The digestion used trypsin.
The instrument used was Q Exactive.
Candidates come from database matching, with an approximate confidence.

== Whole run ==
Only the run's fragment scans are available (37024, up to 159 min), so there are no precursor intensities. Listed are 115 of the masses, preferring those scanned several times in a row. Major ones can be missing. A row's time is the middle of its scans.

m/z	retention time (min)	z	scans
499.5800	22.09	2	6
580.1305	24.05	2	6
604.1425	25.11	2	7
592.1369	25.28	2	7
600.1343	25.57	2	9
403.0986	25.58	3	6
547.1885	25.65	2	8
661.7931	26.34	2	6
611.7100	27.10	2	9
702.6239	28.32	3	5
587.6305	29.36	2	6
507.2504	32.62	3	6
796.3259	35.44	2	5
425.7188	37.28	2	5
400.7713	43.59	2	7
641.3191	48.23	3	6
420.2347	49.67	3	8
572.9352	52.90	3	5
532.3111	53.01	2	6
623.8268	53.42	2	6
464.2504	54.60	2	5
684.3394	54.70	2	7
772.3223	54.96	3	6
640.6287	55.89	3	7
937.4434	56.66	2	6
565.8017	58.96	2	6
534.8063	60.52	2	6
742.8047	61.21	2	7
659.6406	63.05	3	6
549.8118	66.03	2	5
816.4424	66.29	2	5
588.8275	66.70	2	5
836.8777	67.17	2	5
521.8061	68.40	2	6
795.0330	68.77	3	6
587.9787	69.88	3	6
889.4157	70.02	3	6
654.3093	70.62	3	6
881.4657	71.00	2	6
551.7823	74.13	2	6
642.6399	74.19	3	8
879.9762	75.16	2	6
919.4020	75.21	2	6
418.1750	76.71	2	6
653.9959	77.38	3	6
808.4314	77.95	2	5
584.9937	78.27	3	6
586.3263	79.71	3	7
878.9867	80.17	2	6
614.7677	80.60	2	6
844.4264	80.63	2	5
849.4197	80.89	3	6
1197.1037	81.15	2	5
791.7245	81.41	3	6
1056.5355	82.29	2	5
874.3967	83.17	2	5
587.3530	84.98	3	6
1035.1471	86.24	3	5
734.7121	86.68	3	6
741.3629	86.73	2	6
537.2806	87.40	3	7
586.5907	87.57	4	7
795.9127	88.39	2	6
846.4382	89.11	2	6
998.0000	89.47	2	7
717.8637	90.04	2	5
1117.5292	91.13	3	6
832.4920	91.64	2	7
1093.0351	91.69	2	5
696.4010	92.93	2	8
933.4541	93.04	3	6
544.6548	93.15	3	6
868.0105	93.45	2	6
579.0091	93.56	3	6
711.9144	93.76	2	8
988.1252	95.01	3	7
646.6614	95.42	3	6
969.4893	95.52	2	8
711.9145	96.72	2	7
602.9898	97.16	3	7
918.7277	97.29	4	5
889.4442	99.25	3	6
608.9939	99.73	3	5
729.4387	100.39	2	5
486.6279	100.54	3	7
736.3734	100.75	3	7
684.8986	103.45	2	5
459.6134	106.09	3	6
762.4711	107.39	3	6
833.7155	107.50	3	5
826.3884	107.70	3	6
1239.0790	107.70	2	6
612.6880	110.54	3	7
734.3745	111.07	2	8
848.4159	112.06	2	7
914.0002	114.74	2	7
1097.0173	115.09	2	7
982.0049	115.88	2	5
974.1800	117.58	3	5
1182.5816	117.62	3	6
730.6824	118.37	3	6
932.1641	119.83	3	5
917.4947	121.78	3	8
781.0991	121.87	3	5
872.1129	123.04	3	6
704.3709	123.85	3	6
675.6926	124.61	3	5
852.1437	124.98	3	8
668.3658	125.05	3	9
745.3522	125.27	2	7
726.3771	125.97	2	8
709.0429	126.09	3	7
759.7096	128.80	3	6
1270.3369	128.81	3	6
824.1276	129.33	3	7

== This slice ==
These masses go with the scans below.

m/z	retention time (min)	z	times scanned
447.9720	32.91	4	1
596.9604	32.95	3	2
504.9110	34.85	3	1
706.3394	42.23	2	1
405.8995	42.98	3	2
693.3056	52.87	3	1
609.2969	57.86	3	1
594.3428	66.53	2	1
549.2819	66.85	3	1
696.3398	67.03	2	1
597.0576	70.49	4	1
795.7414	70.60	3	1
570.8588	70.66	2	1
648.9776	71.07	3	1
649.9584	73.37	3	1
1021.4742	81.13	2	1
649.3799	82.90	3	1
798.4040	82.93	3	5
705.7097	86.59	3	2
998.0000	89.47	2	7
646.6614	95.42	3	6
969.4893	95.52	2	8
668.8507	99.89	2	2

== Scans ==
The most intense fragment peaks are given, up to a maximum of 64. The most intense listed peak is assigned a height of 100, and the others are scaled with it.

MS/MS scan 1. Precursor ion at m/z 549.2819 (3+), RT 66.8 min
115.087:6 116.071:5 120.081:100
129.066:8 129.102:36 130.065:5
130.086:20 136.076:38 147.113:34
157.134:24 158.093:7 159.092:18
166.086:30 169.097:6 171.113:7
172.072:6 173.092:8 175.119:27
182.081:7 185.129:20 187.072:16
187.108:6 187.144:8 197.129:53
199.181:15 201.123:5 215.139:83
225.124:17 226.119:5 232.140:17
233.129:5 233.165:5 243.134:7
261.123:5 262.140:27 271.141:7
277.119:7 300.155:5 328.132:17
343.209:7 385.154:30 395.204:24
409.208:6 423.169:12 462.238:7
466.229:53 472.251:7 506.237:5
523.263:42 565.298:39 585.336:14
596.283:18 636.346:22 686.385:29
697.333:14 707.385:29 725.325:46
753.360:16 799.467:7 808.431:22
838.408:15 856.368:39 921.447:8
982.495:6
Ion assignments: 175.119 (y_1), 232.140 (y_2), 395.204 (y_3), 523.263 (y_4), 636.346 (y_5), 707.385 (y_6), 808.431 (y_7), 596.283 (b_4), 725.325 (b_5), 838.408 (b_6), 158.093 (y_1-NH3), 506.237 (y_4-NH3), 921.447 (b_7-H2O), 697.333 (a_5), 462.238 (internal IQYG), 120.081 (immonium F), 136.076 (immonium Y)
Peptide: RFYEELTAIQYGR (confident, 99%)
Probable second peptide in the scan: EGLLTIEAPR (2+, m/z 549.81): 187.072 (b_2), 300.155 (b_3), 343.209 (y_3), 472.251 (y_4), 585.336 (y_5), 686.385 (y_6), 799.467 (y_7)

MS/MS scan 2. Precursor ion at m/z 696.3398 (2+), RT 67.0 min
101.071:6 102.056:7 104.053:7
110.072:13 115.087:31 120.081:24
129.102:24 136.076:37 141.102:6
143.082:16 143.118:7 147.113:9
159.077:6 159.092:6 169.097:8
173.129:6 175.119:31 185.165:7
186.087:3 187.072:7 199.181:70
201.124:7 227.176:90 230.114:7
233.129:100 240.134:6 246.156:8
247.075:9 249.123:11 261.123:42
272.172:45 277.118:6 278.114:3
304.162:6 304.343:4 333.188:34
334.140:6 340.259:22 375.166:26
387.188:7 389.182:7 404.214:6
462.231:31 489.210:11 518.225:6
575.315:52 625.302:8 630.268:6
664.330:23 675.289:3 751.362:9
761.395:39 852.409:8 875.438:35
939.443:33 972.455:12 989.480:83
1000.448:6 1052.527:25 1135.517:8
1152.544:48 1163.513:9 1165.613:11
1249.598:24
Ion assignments: 175.119 (y_1), 246.156 (y_2), 333.188 (y_3), 462.231 (y_4), 575.315 (y_5), 761.395 (y_6), 875.438 (y_7), 989.480 (y_8), 1152.544 (y_9), 1249.598 (y_10), 625.302 (y_10++), 143.082 (b_2), 240.134 (b_3), 972.455 (y_8-NH3), 1135.517 (y_9-NH3), 115.087 (a_2), 375.166 (internal PYN), 489.210 (internal PYNN), 675.289 (internal PYNNW), 102.056 (immonium E), 136.076 (immonium Y), 159.092 (immonium W)
Peptide: AAPYNNWLESAR (confident, 99%)

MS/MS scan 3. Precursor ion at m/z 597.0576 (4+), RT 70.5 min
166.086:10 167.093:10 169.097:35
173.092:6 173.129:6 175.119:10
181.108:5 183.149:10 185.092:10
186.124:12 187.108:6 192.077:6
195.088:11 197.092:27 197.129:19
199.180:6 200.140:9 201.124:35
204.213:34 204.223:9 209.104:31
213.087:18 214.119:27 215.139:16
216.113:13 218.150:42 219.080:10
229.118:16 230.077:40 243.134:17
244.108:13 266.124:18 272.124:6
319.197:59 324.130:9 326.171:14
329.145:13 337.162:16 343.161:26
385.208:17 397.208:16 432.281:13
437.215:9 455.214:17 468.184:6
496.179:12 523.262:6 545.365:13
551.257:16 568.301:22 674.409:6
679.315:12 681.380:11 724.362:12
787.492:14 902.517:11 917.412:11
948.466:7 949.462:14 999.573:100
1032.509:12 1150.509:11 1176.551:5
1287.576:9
Ion assignments: 218.150 (y_2), 319.197 (y_3), 432.281 (y_4), 545.365 (y_5), 674.409 (y_6), 787.492 (y_7), 902.517 (y_8), 999.573 (y_9), 214.119 (b_2), 329.145 (b_3), 200.140 (y_2-H2O), 201.124 (y_2-NH3), 197.092 (b_2-NH3), 186.124 (a_2), 324.130 (internal EGH), 326.171 (internal PDI), 337.162 (internal AHQ), 343.161 (internal NDL), 437.215 (internal DLAH), 455.214 (internal PDIE), 568.301 (internal PDIEL), 681.380 (internal PDIELI)
Peptide: VNDLAHQLGDEGHPDIELITAK (probable, 90%)

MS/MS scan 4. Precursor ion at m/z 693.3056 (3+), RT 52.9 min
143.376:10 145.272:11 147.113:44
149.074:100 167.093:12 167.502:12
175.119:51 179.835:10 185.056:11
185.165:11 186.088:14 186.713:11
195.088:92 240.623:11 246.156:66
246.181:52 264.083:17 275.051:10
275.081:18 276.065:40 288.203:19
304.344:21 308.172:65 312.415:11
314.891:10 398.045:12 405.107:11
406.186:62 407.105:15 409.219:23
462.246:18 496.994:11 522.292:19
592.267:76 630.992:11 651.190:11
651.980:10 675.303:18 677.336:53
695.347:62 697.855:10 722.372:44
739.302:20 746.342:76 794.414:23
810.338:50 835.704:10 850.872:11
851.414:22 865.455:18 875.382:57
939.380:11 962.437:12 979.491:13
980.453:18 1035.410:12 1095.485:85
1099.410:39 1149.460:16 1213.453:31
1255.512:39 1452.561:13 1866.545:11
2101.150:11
Ion assignments: 175.119 (y_1), 246.156 (y_2), 406.186 (y_3), 592.267 (y_4), 739.302 (y_5), 810.338 (y_6), 939.380 (y_7), 1099.410 (y_8), 1213.453 (y_9), 195.088 (b_2), 308.172 (b_3), 409.219 (b_4), 695.347 (b_8), 794.414 (b_9), 865.455 (b_10), 979.491 (b_11), 675.303 (y_5-CH4SO), 746.342 (y_6-CH4SO), 875.382 (y_7-CH4SO), 1035.410 (y_8-CH4SO), 1149.460 (y_9-CH4SO), 462.246 (b_5-H2O), 677.336 (b_8-H2O), 167.093 (a_2), 186.088 (internal AN), 275.081 (internal NC[Carbamidomethyl])
Peptide: GHLTAGGTVANC[Carbamidomethyl]EAM[Oxidation]WC[Carbamidomethyl]AR (confident, 99%)
Probable second peptide in the scan: MC[Carbamidomethyl]DEEAEFEVK (2+, m/z 693.78): 147.113 (y_1), 246.181 (y_2), 407.105 (b_3), 522.292 (y_4), 722.372 (y_6), 851.414 (y_7), 980.453 (y_8), 1095.485 (y_9), 1255.512 (y_10)

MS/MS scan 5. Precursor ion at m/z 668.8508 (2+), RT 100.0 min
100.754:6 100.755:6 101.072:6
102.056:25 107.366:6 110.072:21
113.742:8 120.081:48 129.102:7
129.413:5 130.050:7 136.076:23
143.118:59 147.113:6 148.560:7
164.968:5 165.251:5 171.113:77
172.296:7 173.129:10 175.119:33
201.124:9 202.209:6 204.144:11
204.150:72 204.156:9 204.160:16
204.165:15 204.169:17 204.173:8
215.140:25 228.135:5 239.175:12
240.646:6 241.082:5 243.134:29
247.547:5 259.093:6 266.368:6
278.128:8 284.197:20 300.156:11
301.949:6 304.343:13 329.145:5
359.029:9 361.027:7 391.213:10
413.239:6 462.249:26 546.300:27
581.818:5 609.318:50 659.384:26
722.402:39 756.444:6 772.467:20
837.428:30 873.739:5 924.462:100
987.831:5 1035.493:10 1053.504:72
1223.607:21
Ion assignments: 175.119 (y_1), 278.128 (y_2), 391.213 (y_3), 462.249 (y_4), 609.318 (y_5), 722.402 (y_6), 837.428 (y_7), 924.462 (y_8), 1053.504 (y_9), 1223.607 (y_11), 171.113 (b_2), 284.197 (b_3), 413.239 (b_4), 1035.493 (y_9-H2O), 143.118 (a_2), 215.140 (internal LE-CO), 243.134 (internal LE), 300.156 (internal GLE), 102.056 (immonium E), 120.081 (immonium F)
Peptide: LGLESDLFALCR (confident, 99%)

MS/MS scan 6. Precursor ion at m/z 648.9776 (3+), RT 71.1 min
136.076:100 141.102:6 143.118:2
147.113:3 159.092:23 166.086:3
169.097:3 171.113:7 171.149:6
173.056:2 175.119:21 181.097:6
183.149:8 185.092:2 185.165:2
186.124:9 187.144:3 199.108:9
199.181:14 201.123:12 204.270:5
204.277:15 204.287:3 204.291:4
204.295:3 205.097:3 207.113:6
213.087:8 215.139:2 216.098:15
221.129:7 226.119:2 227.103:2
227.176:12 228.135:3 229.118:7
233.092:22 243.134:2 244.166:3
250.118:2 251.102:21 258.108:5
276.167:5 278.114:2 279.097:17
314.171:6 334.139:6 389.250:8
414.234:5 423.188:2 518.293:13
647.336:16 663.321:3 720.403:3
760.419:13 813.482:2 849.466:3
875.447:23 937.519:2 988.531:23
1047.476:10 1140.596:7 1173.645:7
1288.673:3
Ion assignments: 175.119 (y_1), 276.167 (y_2), 389.250 (y_3), 518.293 (y_4), 647.336 (y_5), 760.419 (y_6), 875.447 (y_7), 988.531 (y_8), 1173.645 (y_10), 1288.673 (y_11), 279.097 (b_2), 186.124 (y_3-H2O++), 251.102 (a_2), 173.056 (internal DG), 187.144 (internal LT-CO), 201.123 (internal LD-CO), 215.139 (internal LT), 216.098 (internal TN), 229.118 (internal LD), 243.134 (internal LE), 250.118 (internal NY-CO), 278.114 (internal NY), 414.234 (internal DGKL), 136.076 (immonium Y)
Peptide: YDTNYDGKLDLEELTR (confident, 99%)

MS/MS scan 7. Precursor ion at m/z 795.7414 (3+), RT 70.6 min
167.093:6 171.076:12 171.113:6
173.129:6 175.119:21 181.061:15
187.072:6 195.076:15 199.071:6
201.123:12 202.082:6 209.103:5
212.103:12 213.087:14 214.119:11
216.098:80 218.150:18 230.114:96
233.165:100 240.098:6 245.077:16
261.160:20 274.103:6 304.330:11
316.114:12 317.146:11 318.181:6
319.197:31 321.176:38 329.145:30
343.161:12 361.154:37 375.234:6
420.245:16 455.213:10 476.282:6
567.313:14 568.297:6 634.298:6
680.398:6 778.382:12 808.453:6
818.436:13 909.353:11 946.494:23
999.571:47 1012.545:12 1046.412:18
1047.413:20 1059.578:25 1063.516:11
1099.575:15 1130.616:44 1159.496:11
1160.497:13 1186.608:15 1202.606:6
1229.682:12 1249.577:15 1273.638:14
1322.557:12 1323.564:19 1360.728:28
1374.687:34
The same neutral mass as scan 3, at another charge and at about the same time. Shared peaks include scan 3's b_2, b_3, y_2, y_3 and y_9.
Ion assignments: 218.150 (y_2), 319.197 (y_3), 999.571 (y_9), 214.119 (b_2), 329.145 (b_3), 778.382 (b_7), 1063.516 (b_10), 1249.577 (b_12), 201.123 (y_2-NH3)
Peptide: VNDLAHQLGDEGHPDIELITAK (probable, 90%)

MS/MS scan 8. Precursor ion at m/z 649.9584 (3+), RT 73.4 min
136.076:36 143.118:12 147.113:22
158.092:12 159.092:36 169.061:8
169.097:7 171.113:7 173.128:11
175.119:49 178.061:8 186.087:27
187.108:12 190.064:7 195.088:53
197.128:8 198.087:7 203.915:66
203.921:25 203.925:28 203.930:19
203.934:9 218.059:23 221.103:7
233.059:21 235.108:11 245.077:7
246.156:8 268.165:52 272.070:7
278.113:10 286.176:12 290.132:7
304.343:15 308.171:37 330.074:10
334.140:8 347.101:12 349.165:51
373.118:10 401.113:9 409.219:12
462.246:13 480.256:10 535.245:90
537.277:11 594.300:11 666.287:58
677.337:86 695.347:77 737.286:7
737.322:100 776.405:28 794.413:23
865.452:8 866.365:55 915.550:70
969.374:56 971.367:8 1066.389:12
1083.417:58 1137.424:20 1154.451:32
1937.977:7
Relative to scan 4, this peptide measures about 130.04 Da lighter. The peaks in common include scan 4's b_2, b_3, b_4, b_8, b_9, b_10, y_1 and y_2. Moved by the same mass: scan 4's y_8 to 969.374, y_9 to 1083.417.
Ion assignments: 175.119 (y_1), 246.156 (y_2), 349.165 (y_3), 535.245 (y_4), 666.287 (y_5), 737.322 (y_6), 866.365 (y_7), 969.374 (y_8), 1083.417 (y_9), 1154.451 (y_10), 195.088 (b_2), 308.171 (b_3), 409.219 (b_4), 480.256 (b_5), 537.277 (b_6), 594.300 (b_7), 695.347 (b_8), 794.413 (b_9), 865.452 (b_10), 158.092 (y_1-NH3), 1066.389 (y_9-NH3), 1137.424 (y_10-NH3), 462.246 (b_5-H2O), 677.337 (b_8-H2O), 776.405 (b_9-H2O), 143.118 (internal VA-CO), 171.113 (internal VA), 186.087 (internal AN), 190.064 (internal NC-CO), 218.059 (internal NC), 233.059 (internal CE), 268.165 (internal LTA-H2O), 286.176 (internal LTA), 347.101 (internal NCE), 159.092 (immonium W)
Peptide: GHLTAGGTVANCEAMWCAR (confident, 99%)

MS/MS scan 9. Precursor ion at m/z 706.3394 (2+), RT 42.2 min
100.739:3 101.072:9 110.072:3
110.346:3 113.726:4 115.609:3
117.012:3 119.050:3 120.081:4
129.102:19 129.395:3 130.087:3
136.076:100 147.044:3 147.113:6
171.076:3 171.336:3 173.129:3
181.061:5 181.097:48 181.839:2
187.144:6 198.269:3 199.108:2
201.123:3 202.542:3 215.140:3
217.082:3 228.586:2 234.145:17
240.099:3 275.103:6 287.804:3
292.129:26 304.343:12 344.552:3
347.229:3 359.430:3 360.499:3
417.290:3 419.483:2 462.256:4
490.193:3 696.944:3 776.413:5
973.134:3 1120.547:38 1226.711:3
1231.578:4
Ion assignments: 147.113 (y_1), 234.145 (y_2), 347.229 (y_3), 462.256 (y_4), 776.413 (y_7), 1120.547 (y_10), 292.129 (b_2), 129.102 (y_1-H2O), 130.087 (y_1-NH3), 1231.578 (y_11-NH3), 275.103 (b_2-NH3), 490.193 (b_4-H2O), 173.129 (internal SL-CO), 201.123 (internal SL), 217.082 (internal SE), 101.072 (immonium Q), 136.076 (immonium Y)
Peptide: YQSEQNSLDLSK (confident, 99%)

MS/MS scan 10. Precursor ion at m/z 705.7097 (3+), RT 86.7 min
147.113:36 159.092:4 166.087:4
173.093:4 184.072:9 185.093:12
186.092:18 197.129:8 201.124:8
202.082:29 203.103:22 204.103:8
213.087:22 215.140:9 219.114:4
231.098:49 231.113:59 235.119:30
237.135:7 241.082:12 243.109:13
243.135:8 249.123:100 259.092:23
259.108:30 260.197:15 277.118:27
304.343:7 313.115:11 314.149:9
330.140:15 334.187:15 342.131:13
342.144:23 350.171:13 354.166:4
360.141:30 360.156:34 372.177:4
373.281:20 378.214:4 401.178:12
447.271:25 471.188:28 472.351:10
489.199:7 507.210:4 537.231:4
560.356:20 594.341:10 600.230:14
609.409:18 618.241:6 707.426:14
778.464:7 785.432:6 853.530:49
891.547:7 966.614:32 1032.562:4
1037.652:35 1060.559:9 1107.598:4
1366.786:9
Ion assignments: 147.113 (y_1), 260.197 (y_2), 373.281 (y_3), 472.351 (y_4), 609.409 (y_5), 853.530 (y_7), 966.614 (y_8), 1037.652 (y_9), 1366.786 (y_12), 277.118 (b_2), 507.210 (b_4), 259.108 (b_2-H2O), 360.156 (b_3-H2O), 489.199 (b_4-H2O), 618.241 (b_5-H2O), 249.123 (a_2), 350.171 (a_3), 184.072 (internal SN-H2O), 201.124 (internal LS), 202.082 (internal SN), 203.103 (internal TE-CO), 213.087 (internal TE-H2O), 215.140 (internal EL-CO), 231.098 (internal TE), 235.119 (internal PH), 237.135 (internal HV), 241.082 (internal EE-H2O), 243.109 (internal NQ), 243.135 (internal EL), 259.092 (internal EE), 314.149 (internal NQA), 330.140 (internal SNQ), 334.187 (internal PHV), 342.131 (internal TEE-H2O), 354.166 (internal EEL-H2O), 360.141 (internal TEE), 372.177 (internal EEL), 401.178 (internal SNQA), 447.271 (internal PHVL), 560.356 (internal PHVLI)
Peptide: EFTEELSNQALFPHVLIK (confident, 99%)

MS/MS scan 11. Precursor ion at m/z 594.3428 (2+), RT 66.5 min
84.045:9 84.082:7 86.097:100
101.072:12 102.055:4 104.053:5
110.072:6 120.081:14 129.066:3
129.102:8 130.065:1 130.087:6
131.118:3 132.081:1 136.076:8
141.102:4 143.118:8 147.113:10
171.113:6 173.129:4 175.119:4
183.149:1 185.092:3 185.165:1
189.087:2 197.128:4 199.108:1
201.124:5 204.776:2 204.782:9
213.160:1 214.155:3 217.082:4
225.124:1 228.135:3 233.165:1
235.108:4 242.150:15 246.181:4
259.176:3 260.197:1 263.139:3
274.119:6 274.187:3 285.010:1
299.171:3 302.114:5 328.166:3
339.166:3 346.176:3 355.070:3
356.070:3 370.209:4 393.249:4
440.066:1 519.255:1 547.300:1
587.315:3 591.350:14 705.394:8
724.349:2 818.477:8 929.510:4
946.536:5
Ion assignments: 147.113 (y_1), 246.181 (y_2), 393.249 (y_3), 591.350 (y_5), 705.394 (y_6), 818.477 (y_7), 946.536 (y_8), 129.066 (b_2), 242.150 (b_3), 370.209 (b_4), 129.102 (y_1-H2O), 130.087 (y_1-NH3), 929.510 (y_8-NH3), 101.072 (a_2), 214.155 (a_3), 143.118 (internal GI-CO), 171.113 (internal GI), 199.108 (internal PT), 228.135 (internal LN), 299.171 (internal GIQ), 328.166 (internal PTF-H2O), 346.176 (internal PTF), 84.045 (immonium Q-NH3), 84.082 (immonium K-NH3), 86.097 (immonium L/I), 120.081 (immonium F)
Peptide: AGIQLNPTFVK (confident, 99%)

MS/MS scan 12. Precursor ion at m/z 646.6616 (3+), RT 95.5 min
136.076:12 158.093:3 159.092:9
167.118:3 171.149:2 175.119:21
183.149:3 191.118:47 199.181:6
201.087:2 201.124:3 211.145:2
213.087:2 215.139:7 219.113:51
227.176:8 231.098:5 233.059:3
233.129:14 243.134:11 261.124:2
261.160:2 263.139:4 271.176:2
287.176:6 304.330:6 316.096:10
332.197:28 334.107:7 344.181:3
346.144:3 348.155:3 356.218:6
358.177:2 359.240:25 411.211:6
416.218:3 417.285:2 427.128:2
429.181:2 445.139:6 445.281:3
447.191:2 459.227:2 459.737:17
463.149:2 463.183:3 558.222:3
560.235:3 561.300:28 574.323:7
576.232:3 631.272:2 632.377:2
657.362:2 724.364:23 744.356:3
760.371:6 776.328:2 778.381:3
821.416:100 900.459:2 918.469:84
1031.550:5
Ion assignments: 175.119 (y_1), 359.240 (y_3), 561.300 (y_5), 724.364 (y_6), 821.416 (y_7), 411.211 (y_7++), 918.469 (y_8), 459.737 (y_8++), 1031.550 (y_9), 219.113 (b_2), 332.197 (b_3), 445.281 (b_4), 574.323 (b_5), 778.381 (b_7), 158.093 (y_1-NH3), 271.176 (y_2-NH3), 900.459 (y_8-H2O), 760.371 (b_7-H2O), 191.118 (a_2), 417.285 (a_4), 183.149 (internal LP-CO), 199.181 (internal LL-CO), 211.145 (internal LP), 213.087 (internal TE-H2O), 215.139 (internal LE-CO), 227.176 (internal LL), 231.098 (internal TE), 233.059 (internal EC), 233.129 (internal PY-CO), 243.134 (internal LE), 261.124 (internal PY), 261.160 (internal FL), 316.096 (internal ECT-H2O), 334.107 (internal ECT), 344.181 (internal TEL), 346.144 (internal LEC), 348.155 (internal PYS), 356.218 (internal LLE), 358.177 (internal PPY), 447.191 (internal LECT), 459.227 (internal LLEC), 463.149 (internal ECTE), 463.183 (internal PYSD), 560.235 (internal PPYSD), 631.272 (internal PPYSDA), 136.076 (immonium Y)
Peptide: AFLLECTELPPYSDAIR (confident, 99%)

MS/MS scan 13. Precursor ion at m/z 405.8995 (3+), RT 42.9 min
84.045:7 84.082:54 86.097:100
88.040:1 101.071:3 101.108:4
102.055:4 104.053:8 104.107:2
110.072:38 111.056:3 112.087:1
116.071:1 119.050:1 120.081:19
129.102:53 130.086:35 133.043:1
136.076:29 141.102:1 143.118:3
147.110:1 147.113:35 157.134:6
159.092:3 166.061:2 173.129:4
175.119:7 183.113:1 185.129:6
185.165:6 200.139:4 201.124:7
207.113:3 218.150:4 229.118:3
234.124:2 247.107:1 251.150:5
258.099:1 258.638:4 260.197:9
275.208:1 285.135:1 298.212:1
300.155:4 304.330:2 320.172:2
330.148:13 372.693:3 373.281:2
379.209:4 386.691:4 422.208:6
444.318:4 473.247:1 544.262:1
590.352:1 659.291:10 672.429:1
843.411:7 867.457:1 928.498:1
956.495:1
Ion assignments: 147.113 (y_1), 260.197 (y_2), 373.281 (y_3), 444.318 (y_4), 672.429 (y_6), 320.172 (b_2), 544.262 (b_4), 659.291 (b_5), 330.148 (b_5++), 386.691 (b_6++), 843.411 (b_7), 422.208 (b_7++), 956.495 (b_8), 129.102 (y_1-H2O), 130.086 (y_1-NH3), 379.209 (a_3), 928.498 (a_8), 157.134 (internal IA-CO), 185.129 (internal IA), 201.124 (internal DI-CO), 229.118 (internal DI), 298.212 (internal IAL), 300.155 (internal DIA), 84.082 (immonium K-NH3), 86.097 (immonium L/I), 88.040 (immonium D), 101.108 (immonium K), 110.072 (immonium H), 112.087 (immonium R-NH3), 136.076 (immonium Y)
Peptide: RYSHDIALLK (probable, 95%)

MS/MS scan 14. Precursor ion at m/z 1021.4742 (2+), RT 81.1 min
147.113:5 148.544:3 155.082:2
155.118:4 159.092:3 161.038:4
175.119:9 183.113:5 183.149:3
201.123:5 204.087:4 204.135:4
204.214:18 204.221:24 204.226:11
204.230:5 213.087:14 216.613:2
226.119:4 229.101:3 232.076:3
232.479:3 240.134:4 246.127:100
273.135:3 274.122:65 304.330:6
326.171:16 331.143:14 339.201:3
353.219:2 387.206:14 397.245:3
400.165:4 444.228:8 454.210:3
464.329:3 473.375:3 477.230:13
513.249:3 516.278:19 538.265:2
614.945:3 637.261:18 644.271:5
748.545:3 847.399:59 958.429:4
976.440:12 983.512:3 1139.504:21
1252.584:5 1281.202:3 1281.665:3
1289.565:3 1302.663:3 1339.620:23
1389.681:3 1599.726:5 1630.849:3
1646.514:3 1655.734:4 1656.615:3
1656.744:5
Ion assignments: 147.113 (y_1), 204.135 (y_2), 477.230 (y_5), 637.261 (y_6), 847.399 (y_8), 976.440 (y_9), 1139.504 (y_10), 1252.584 (y_11), 1339.620 (y_12), 1655.734 (y_15), 274.122 (b_2), 387.206 (b_3), 444.228 (b_4), 958.429 (y_9-H2O), 246.127 (a_2), 183.113 (internal SI-H2O), 201.123 (internal SI), 331.143 (internal IGC[Carbamidomethyl]), 644.271 (internal PLC[Carbamidomethyl]GTD), 1656.744 (y_15 isotope)
Peptide: C[Carbamidomethyl]IIGC[Carbamidomethyl]VSIYEPLC[Carbamidomethyl]GTDGK (confident, 99%)

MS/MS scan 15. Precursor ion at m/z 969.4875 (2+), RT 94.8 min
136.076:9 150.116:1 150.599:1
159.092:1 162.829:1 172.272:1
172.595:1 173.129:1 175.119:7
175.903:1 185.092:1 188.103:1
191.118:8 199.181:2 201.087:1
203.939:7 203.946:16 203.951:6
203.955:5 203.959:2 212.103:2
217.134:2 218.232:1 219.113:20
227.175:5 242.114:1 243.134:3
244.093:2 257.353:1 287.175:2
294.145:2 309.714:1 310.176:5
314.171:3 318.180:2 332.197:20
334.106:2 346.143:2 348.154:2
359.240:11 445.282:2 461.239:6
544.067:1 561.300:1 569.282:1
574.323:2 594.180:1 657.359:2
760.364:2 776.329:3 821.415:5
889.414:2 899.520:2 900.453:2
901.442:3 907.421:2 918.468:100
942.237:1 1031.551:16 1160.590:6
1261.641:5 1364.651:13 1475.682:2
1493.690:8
Same neutral mass as scan 12, in a different charge state. Shared peaks include that scan's b_4, b_5, y_1, y_3, y_5, y_7, y_8 and y_9.
Ion assignments: 175.119 (y_1), 359.240 (y_3), 561.300 (y_5), 821.415 (y_7), 918.468 (y_8), 1031.551 (y_9), 1160.590 (y_10), 1261.641 (y_11), 1364.651 (y_12), 1493.690 (y_13), 219.113 (b_2), 332.197 (b_3), 445.282 (b_4), 574.323 (b_5), 907.421 (b_8), 900.453 (y_8-H2O), 901.442 (y_8-NH3), 1475.682 (y_13-H2O), 760.364 (b_7-H2O), 889.414 (b_8-H2O), 191.118 (a_2), 199.181 (internal LL-CO), 227.175 (internal LL), 243.134 (internal LE), 334.106 (internal ECT), 346.143 (internal LEC), 348.154 (internal PYS), 136.076 (immonium Y)
Peptide: AFLLECTELPPYSDAIR (confident, 99%)

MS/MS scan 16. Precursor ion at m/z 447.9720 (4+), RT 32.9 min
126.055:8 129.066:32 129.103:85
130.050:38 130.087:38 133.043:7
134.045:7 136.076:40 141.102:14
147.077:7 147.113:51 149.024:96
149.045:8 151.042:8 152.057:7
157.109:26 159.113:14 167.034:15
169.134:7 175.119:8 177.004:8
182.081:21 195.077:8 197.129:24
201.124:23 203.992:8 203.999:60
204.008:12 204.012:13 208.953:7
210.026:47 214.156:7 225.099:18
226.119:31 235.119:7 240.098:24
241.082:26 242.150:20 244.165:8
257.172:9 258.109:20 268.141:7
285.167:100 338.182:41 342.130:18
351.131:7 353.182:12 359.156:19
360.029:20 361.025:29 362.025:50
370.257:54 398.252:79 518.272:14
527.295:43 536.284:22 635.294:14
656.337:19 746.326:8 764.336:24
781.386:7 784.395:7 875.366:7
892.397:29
Ion assignments: 147.113 (y_1), 635.294 (y_5), 764.336 (y_6), 892.397 (y_7), 285.167 (b_2), 398.252 (b_3), 527.295 (b_4), 656.337 (b_5), 784.395 (b_6), 129.103 (y_1-H2O), 130.087 (y_1-NH3), 746.326 (y_6-H2O), 875.366 (y_7-NH3), 268.141 (b_2-NH3), 257.172 (a_2), 370.257 (a_3), 133.043 (immonium C(cam))
Peptide: RQIEEQLQEC[Carbamidomethyl]RGDK (confident, 99%)

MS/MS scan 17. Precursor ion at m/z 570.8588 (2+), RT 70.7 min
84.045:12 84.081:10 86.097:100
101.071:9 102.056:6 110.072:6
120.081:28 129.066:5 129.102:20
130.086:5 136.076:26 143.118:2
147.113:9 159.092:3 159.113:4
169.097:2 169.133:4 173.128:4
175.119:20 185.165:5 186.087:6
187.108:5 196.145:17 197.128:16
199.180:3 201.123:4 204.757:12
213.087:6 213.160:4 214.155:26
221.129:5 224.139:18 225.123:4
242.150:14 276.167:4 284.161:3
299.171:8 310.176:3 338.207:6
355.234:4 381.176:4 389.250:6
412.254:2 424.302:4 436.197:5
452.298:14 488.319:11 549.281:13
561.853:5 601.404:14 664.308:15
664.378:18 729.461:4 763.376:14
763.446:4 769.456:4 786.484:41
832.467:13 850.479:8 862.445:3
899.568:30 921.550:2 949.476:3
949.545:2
Ion assignments: 175.119 (y_1), 276.167 (y_2), 389.250 (y_3), 488.319 (y_4), 601.404 (y_5), 729.461 (y_6), 786.484 (y_7), 899.568 (y_8), 242.150 (b_2), 355.234 (b_3), 412.254 (b_4), 769.456 (y_7-NH3), 224.139 (b_2-H2O), 225.123 (b_2-NH3), 338.207 (b_3-NH3), 101.071 (a_1), 214.155 (a_2), 561.853 (precursor-H2O++), 185.165 (internal IV-CO), 186.087 (internal GQ), 213.160 (internal IV), 299.171 (internal IGQ), 84.045 (immonium Q-NH3), 86.097 (immonium L/I)
Peptide: QLIGQIVLTR (confident, 99%)

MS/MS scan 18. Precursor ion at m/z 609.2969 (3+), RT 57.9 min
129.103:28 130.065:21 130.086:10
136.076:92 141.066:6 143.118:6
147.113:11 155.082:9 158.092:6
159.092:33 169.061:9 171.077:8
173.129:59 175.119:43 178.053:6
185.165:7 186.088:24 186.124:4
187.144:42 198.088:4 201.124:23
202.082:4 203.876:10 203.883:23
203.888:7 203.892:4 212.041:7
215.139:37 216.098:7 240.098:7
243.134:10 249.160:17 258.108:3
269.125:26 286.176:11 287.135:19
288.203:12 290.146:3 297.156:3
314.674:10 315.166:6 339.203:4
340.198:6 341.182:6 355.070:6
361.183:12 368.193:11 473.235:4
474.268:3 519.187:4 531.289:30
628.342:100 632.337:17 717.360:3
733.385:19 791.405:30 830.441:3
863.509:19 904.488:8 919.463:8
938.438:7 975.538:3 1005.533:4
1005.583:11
Ion assignments: 175.119 (y_1), 290.146 (y_2), 361.183 (y_3), 474.268 (y_4), 531.289 (y_5), 628.342 (y_6), 314.674 (y_6++), 791.405 (y_7), 938.438 (y_8), 186.088 (b_2), 287.135 (b_3), 169.061 (b_2-NH3), 269.125 (b_3-H2O), 368.193 (b_4-H2O), 158.092 (a_2), 155.082 (internal PG), 173.129 (internal TV-CO), 198.088 (internal NT-H2O), 201.124 (internal TV), 202.082 (internal SGG), 216.098 (internal NT), 297.156 (internal NTV-H2O), 315.166 (internal NTV), 339.203 (internal PGIA), 136.076 (immonium Y)
Peptide: ANTVLSGGSTM[Oxidation]YPGIADR (confident, 99%)

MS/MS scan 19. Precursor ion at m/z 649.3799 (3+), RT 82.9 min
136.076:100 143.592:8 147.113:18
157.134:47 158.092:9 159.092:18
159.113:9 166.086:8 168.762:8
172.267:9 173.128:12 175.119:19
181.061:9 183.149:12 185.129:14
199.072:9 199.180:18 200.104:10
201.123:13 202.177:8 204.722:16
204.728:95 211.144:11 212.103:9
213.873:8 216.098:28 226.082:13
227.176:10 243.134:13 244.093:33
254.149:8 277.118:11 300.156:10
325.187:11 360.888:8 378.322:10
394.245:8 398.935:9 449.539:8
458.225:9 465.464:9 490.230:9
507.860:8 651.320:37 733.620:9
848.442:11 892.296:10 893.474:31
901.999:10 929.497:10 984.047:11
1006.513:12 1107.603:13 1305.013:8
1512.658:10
Ion assignments: none
Peptide: unassigned

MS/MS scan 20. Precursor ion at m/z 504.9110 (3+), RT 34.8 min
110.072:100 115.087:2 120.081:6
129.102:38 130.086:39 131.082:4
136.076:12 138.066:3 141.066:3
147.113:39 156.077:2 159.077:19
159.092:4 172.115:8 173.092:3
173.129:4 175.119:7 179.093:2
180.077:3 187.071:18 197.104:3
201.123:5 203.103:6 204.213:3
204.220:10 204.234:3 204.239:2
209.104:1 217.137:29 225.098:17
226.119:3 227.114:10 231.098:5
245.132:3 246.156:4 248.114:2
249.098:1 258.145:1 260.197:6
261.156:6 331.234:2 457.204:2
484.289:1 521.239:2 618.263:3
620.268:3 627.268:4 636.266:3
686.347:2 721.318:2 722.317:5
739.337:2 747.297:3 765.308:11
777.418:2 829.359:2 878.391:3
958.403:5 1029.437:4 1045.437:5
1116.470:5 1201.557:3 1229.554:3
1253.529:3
Ion assignments: 147.113 (y_1), 260.197 (y_2), 331.234 (y_3), 225.098 (b_2), 1253.529 (b_11), 627.268 (b_11++), 129.102 (y_1-H2O), 130.086 (y_1-NH3), 618.263 (b_11-H2O++), 197.104 (a_2), 131.082 (internal SA-CO), 141.066 (internal SA-H2O), 159.077 (internal SA), 187.071 (internal EG), 110.072 (immonium H), 159.092 (immonium W)
Peptide: HSAEGNWRDEAIK (probable, 90%)

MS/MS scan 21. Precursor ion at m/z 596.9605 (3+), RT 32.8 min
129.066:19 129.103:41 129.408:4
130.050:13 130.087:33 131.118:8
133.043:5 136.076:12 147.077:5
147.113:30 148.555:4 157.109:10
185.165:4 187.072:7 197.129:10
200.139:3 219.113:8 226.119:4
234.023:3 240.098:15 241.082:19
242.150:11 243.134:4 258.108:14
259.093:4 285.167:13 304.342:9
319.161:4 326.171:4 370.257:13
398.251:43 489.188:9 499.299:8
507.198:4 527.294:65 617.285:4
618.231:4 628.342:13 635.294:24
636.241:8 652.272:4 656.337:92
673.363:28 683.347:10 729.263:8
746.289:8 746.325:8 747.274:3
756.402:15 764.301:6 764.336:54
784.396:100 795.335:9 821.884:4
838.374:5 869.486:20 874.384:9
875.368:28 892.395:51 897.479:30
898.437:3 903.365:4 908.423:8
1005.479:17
Same neutral mass as scan 16, in a different charge state and at about the same time. Shared peaks include that scan's b_3, b_4, b_5, b_6, y_1, y_5, y_6 and y_7.
Ion assignments: 147.113 (y_1), 319.161 (y_3), 635.294 (y_5), 764.336 (y_6), 892.395 (y_7), 1005.479 (y_8), 285.167 (b_2), 398.251 (b_3), 527.294 (b_4), 656.337 (b_5), 784.396 (b_6), 897.479 (b_7), 821.884 (b_13++), 129.103 (y_1-H2O), 130.087 (y_1-NH3), 617.285 (y_5-H2O), 746.325 (y_6-H2O), 874.384 (y_7-H2O), 875.368 (y_7-NH3), 370.257 (a_3), 499.299 (a_4), 628.342 (a_5), 756.402 (a_6), 869.486 (a_7), 240.098 (internal EQ-H2O), 241.082 (internal EE-H2O), 242.150 (internal QI), 243.134 (internal IE), 258.108 (internal EQ), 259.093 (internal EE), 489.188 (internal C[Carbamidomethyl]RGD), 133.043 (immonium C(cam))
Peptide: RQIEEQLQEC[Carbamidomethyl]RGDK (confident, 99%)

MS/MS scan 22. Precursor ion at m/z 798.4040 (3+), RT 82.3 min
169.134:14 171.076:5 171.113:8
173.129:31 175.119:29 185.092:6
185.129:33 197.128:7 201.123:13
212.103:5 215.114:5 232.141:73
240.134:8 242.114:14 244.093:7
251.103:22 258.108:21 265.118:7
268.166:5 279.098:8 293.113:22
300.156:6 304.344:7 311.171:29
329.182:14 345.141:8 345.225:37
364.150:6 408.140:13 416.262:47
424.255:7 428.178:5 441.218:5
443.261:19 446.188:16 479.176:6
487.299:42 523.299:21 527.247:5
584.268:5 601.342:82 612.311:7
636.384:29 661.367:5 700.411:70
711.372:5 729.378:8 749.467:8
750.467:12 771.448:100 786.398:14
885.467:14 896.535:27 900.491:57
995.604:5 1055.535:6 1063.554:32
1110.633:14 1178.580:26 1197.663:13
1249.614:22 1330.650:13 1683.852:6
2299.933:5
Ion assignments: 175.119 (y_1), 232.141 (y_2), 345.225 (y_3), 416.262 (y_4), 487.299 (y_5), 601.342 (y_6), 700.411 (y_7), 771.448 (y_8), 900.491 (y_9), 1063.554 (y_10), 1178.580 (y_11), 1249.614 (y_12), 185.129 (b_2), 329.182 (b_4), 215.114 (y_2-NH3), 311.171 (b_4-H2O), 1055.535 (b_12-NH3), 171.113 (internal IG), 251.103 (internal DY-CO), 258.108 (internal AAD), 265.118 (internal YE-CO), 279.098 (internal DY), 293.113 (internal YE), 300.156 (internal EAV), 345.141 (internal SAAD), 364.150 (internal YEA), 408.140 (internal DYE), 479.176 (internal ADYE)
Peptide: AIGSVDSKGVASAADYEAVNAALGR picked at isotope +1 (probable, 90%)

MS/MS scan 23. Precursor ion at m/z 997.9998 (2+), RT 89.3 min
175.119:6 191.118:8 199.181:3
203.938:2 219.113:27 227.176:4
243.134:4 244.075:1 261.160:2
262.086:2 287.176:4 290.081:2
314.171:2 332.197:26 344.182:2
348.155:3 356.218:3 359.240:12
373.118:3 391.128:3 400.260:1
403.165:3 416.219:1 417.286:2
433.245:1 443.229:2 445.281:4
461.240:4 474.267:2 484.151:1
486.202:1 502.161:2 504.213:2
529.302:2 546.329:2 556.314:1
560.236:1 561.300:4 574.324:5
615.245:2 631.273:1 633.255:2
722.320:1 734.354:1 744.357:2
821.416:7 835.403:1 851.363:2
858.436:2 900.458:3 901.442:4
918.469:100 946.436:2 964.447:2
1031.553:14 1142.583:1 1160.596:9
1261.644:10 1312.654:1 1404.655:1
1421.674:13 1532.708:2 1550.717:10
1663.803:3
Relative to scan 12, the neutral mass is about 57.02 Da heavier. The peaks in common include scan 12's b_4, b_5, y_1, y_3, y_5, y_7, y_8 and y_9. Shifted by that mass: that scan's b_7 to 835.403.
Ion assignments: 175.119 (y_1), 359.240 (y_3), 474.267 (y_4), 561.300 (y_5), 821.416 (y_7), 918.469 (y_8), 1031.553 (y_9), 1160.596 (y_10), 1261.644 (y_11), 1421.674 (y_12), 1550.717 (y_13), 1663.803 (y_14), 219.113 (b_2), 332.197 (b_3), 445.281 (b_4), 574.324 (b_5), 734.354 (b_6), 835.403 (b_7), 964.447 (b_8), 900.458 (y_8-H2O), 901.442 (y_8-NH3), 1142.583 (y_10-H2O), 1404.655 (y_12-NH3), 1532.708 (y_13-H2O), 556.314 (b_5-H2O), 946.436 (b_8-H2O), 191.118 (a_2), 417.286 (a_4), 546.329 (a_5), 199.181 (internal LL-CO), 227.176 (internal LL), 243.134 (internal LE), 244.075 (internal C[Carbamidomethyl]T-H2O), 261.160 (internal FL), 262.086 (internal C[Carbamidomethyl]T), 290.081 (internal EC[Carbamidomethyl]), 344.182 (internal TEL), 348.155 (internal PYS), 356.218 (internal LLE), 373.118 (internal EC[Carbamidomethyl]T-H2O), 391.128 (internal EC[Carbamidomethyl]T), 403.165 (internal LEC[Carbamidomethyl]), 504.213 (internal LEC[Carbamidomethyl]T), 560.236 (internal PPYSD), 631.273 (internal PPYSDA)
Peptide: AFLLEC[Carbamidomethyl]TELPPYSDAIR (confident, 99%)

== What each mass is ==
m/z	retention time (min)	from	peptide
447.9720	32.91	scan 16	RQIEEQLQEC[Carbamidomethyl]RGDK
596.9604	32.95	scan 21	RQIEEQLQEC[Carbamidomethyl]RGDK
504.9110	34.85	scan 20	HSAEGNWRDEAIK
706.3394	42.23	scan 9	YQSEQNSLDLSK
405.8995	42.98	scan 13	RYSHDIALLK
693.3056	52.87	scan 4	GHLTAGGTVANC[Carbamidomethyl]EAM[Oxidation]WC[Carbamidomethyl]AR
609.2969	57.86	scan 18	ANTVLSGGSTM[Oxidation]YPGIADR
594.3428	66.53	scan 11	AGIQLNPTFVK
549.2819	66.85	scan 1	RFYEELTAIQYGR
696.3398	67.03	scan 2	AAPYNNWLESAR
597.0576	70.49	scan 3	VNDLAHQLGDEGHPDIELITAK
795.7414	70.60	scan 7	VNDLAHQLGDEGHPDIELITAK
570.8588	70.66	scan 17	QLIGQIVLTR
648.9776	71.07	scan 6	YDTNYDGKLDLEELTR
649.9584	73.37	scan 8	GHLTAGGTVANCEAMWCAR
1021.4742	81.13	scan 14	C[Carbamidomethyl]IIGC[Carbamidomethyl]VSIYEPLC[Carbamidomethyl]GTDGK
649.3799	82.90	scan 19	not assigned
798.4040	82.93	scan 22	AIGSVDSKGVASAADYEAVNAALGR picked at isotope +1
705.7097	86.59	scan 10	EFTEELSNQALFPHVLIK
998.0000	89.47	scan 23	AFLLEC[Carbamidomethyl]TELPPYSDAIR
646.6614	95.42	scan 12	AFLLECTELPPYSDAIR
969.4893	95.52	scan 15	AFLLECTELPPYSDAIR
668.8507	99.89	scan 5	LGLESDLFALCR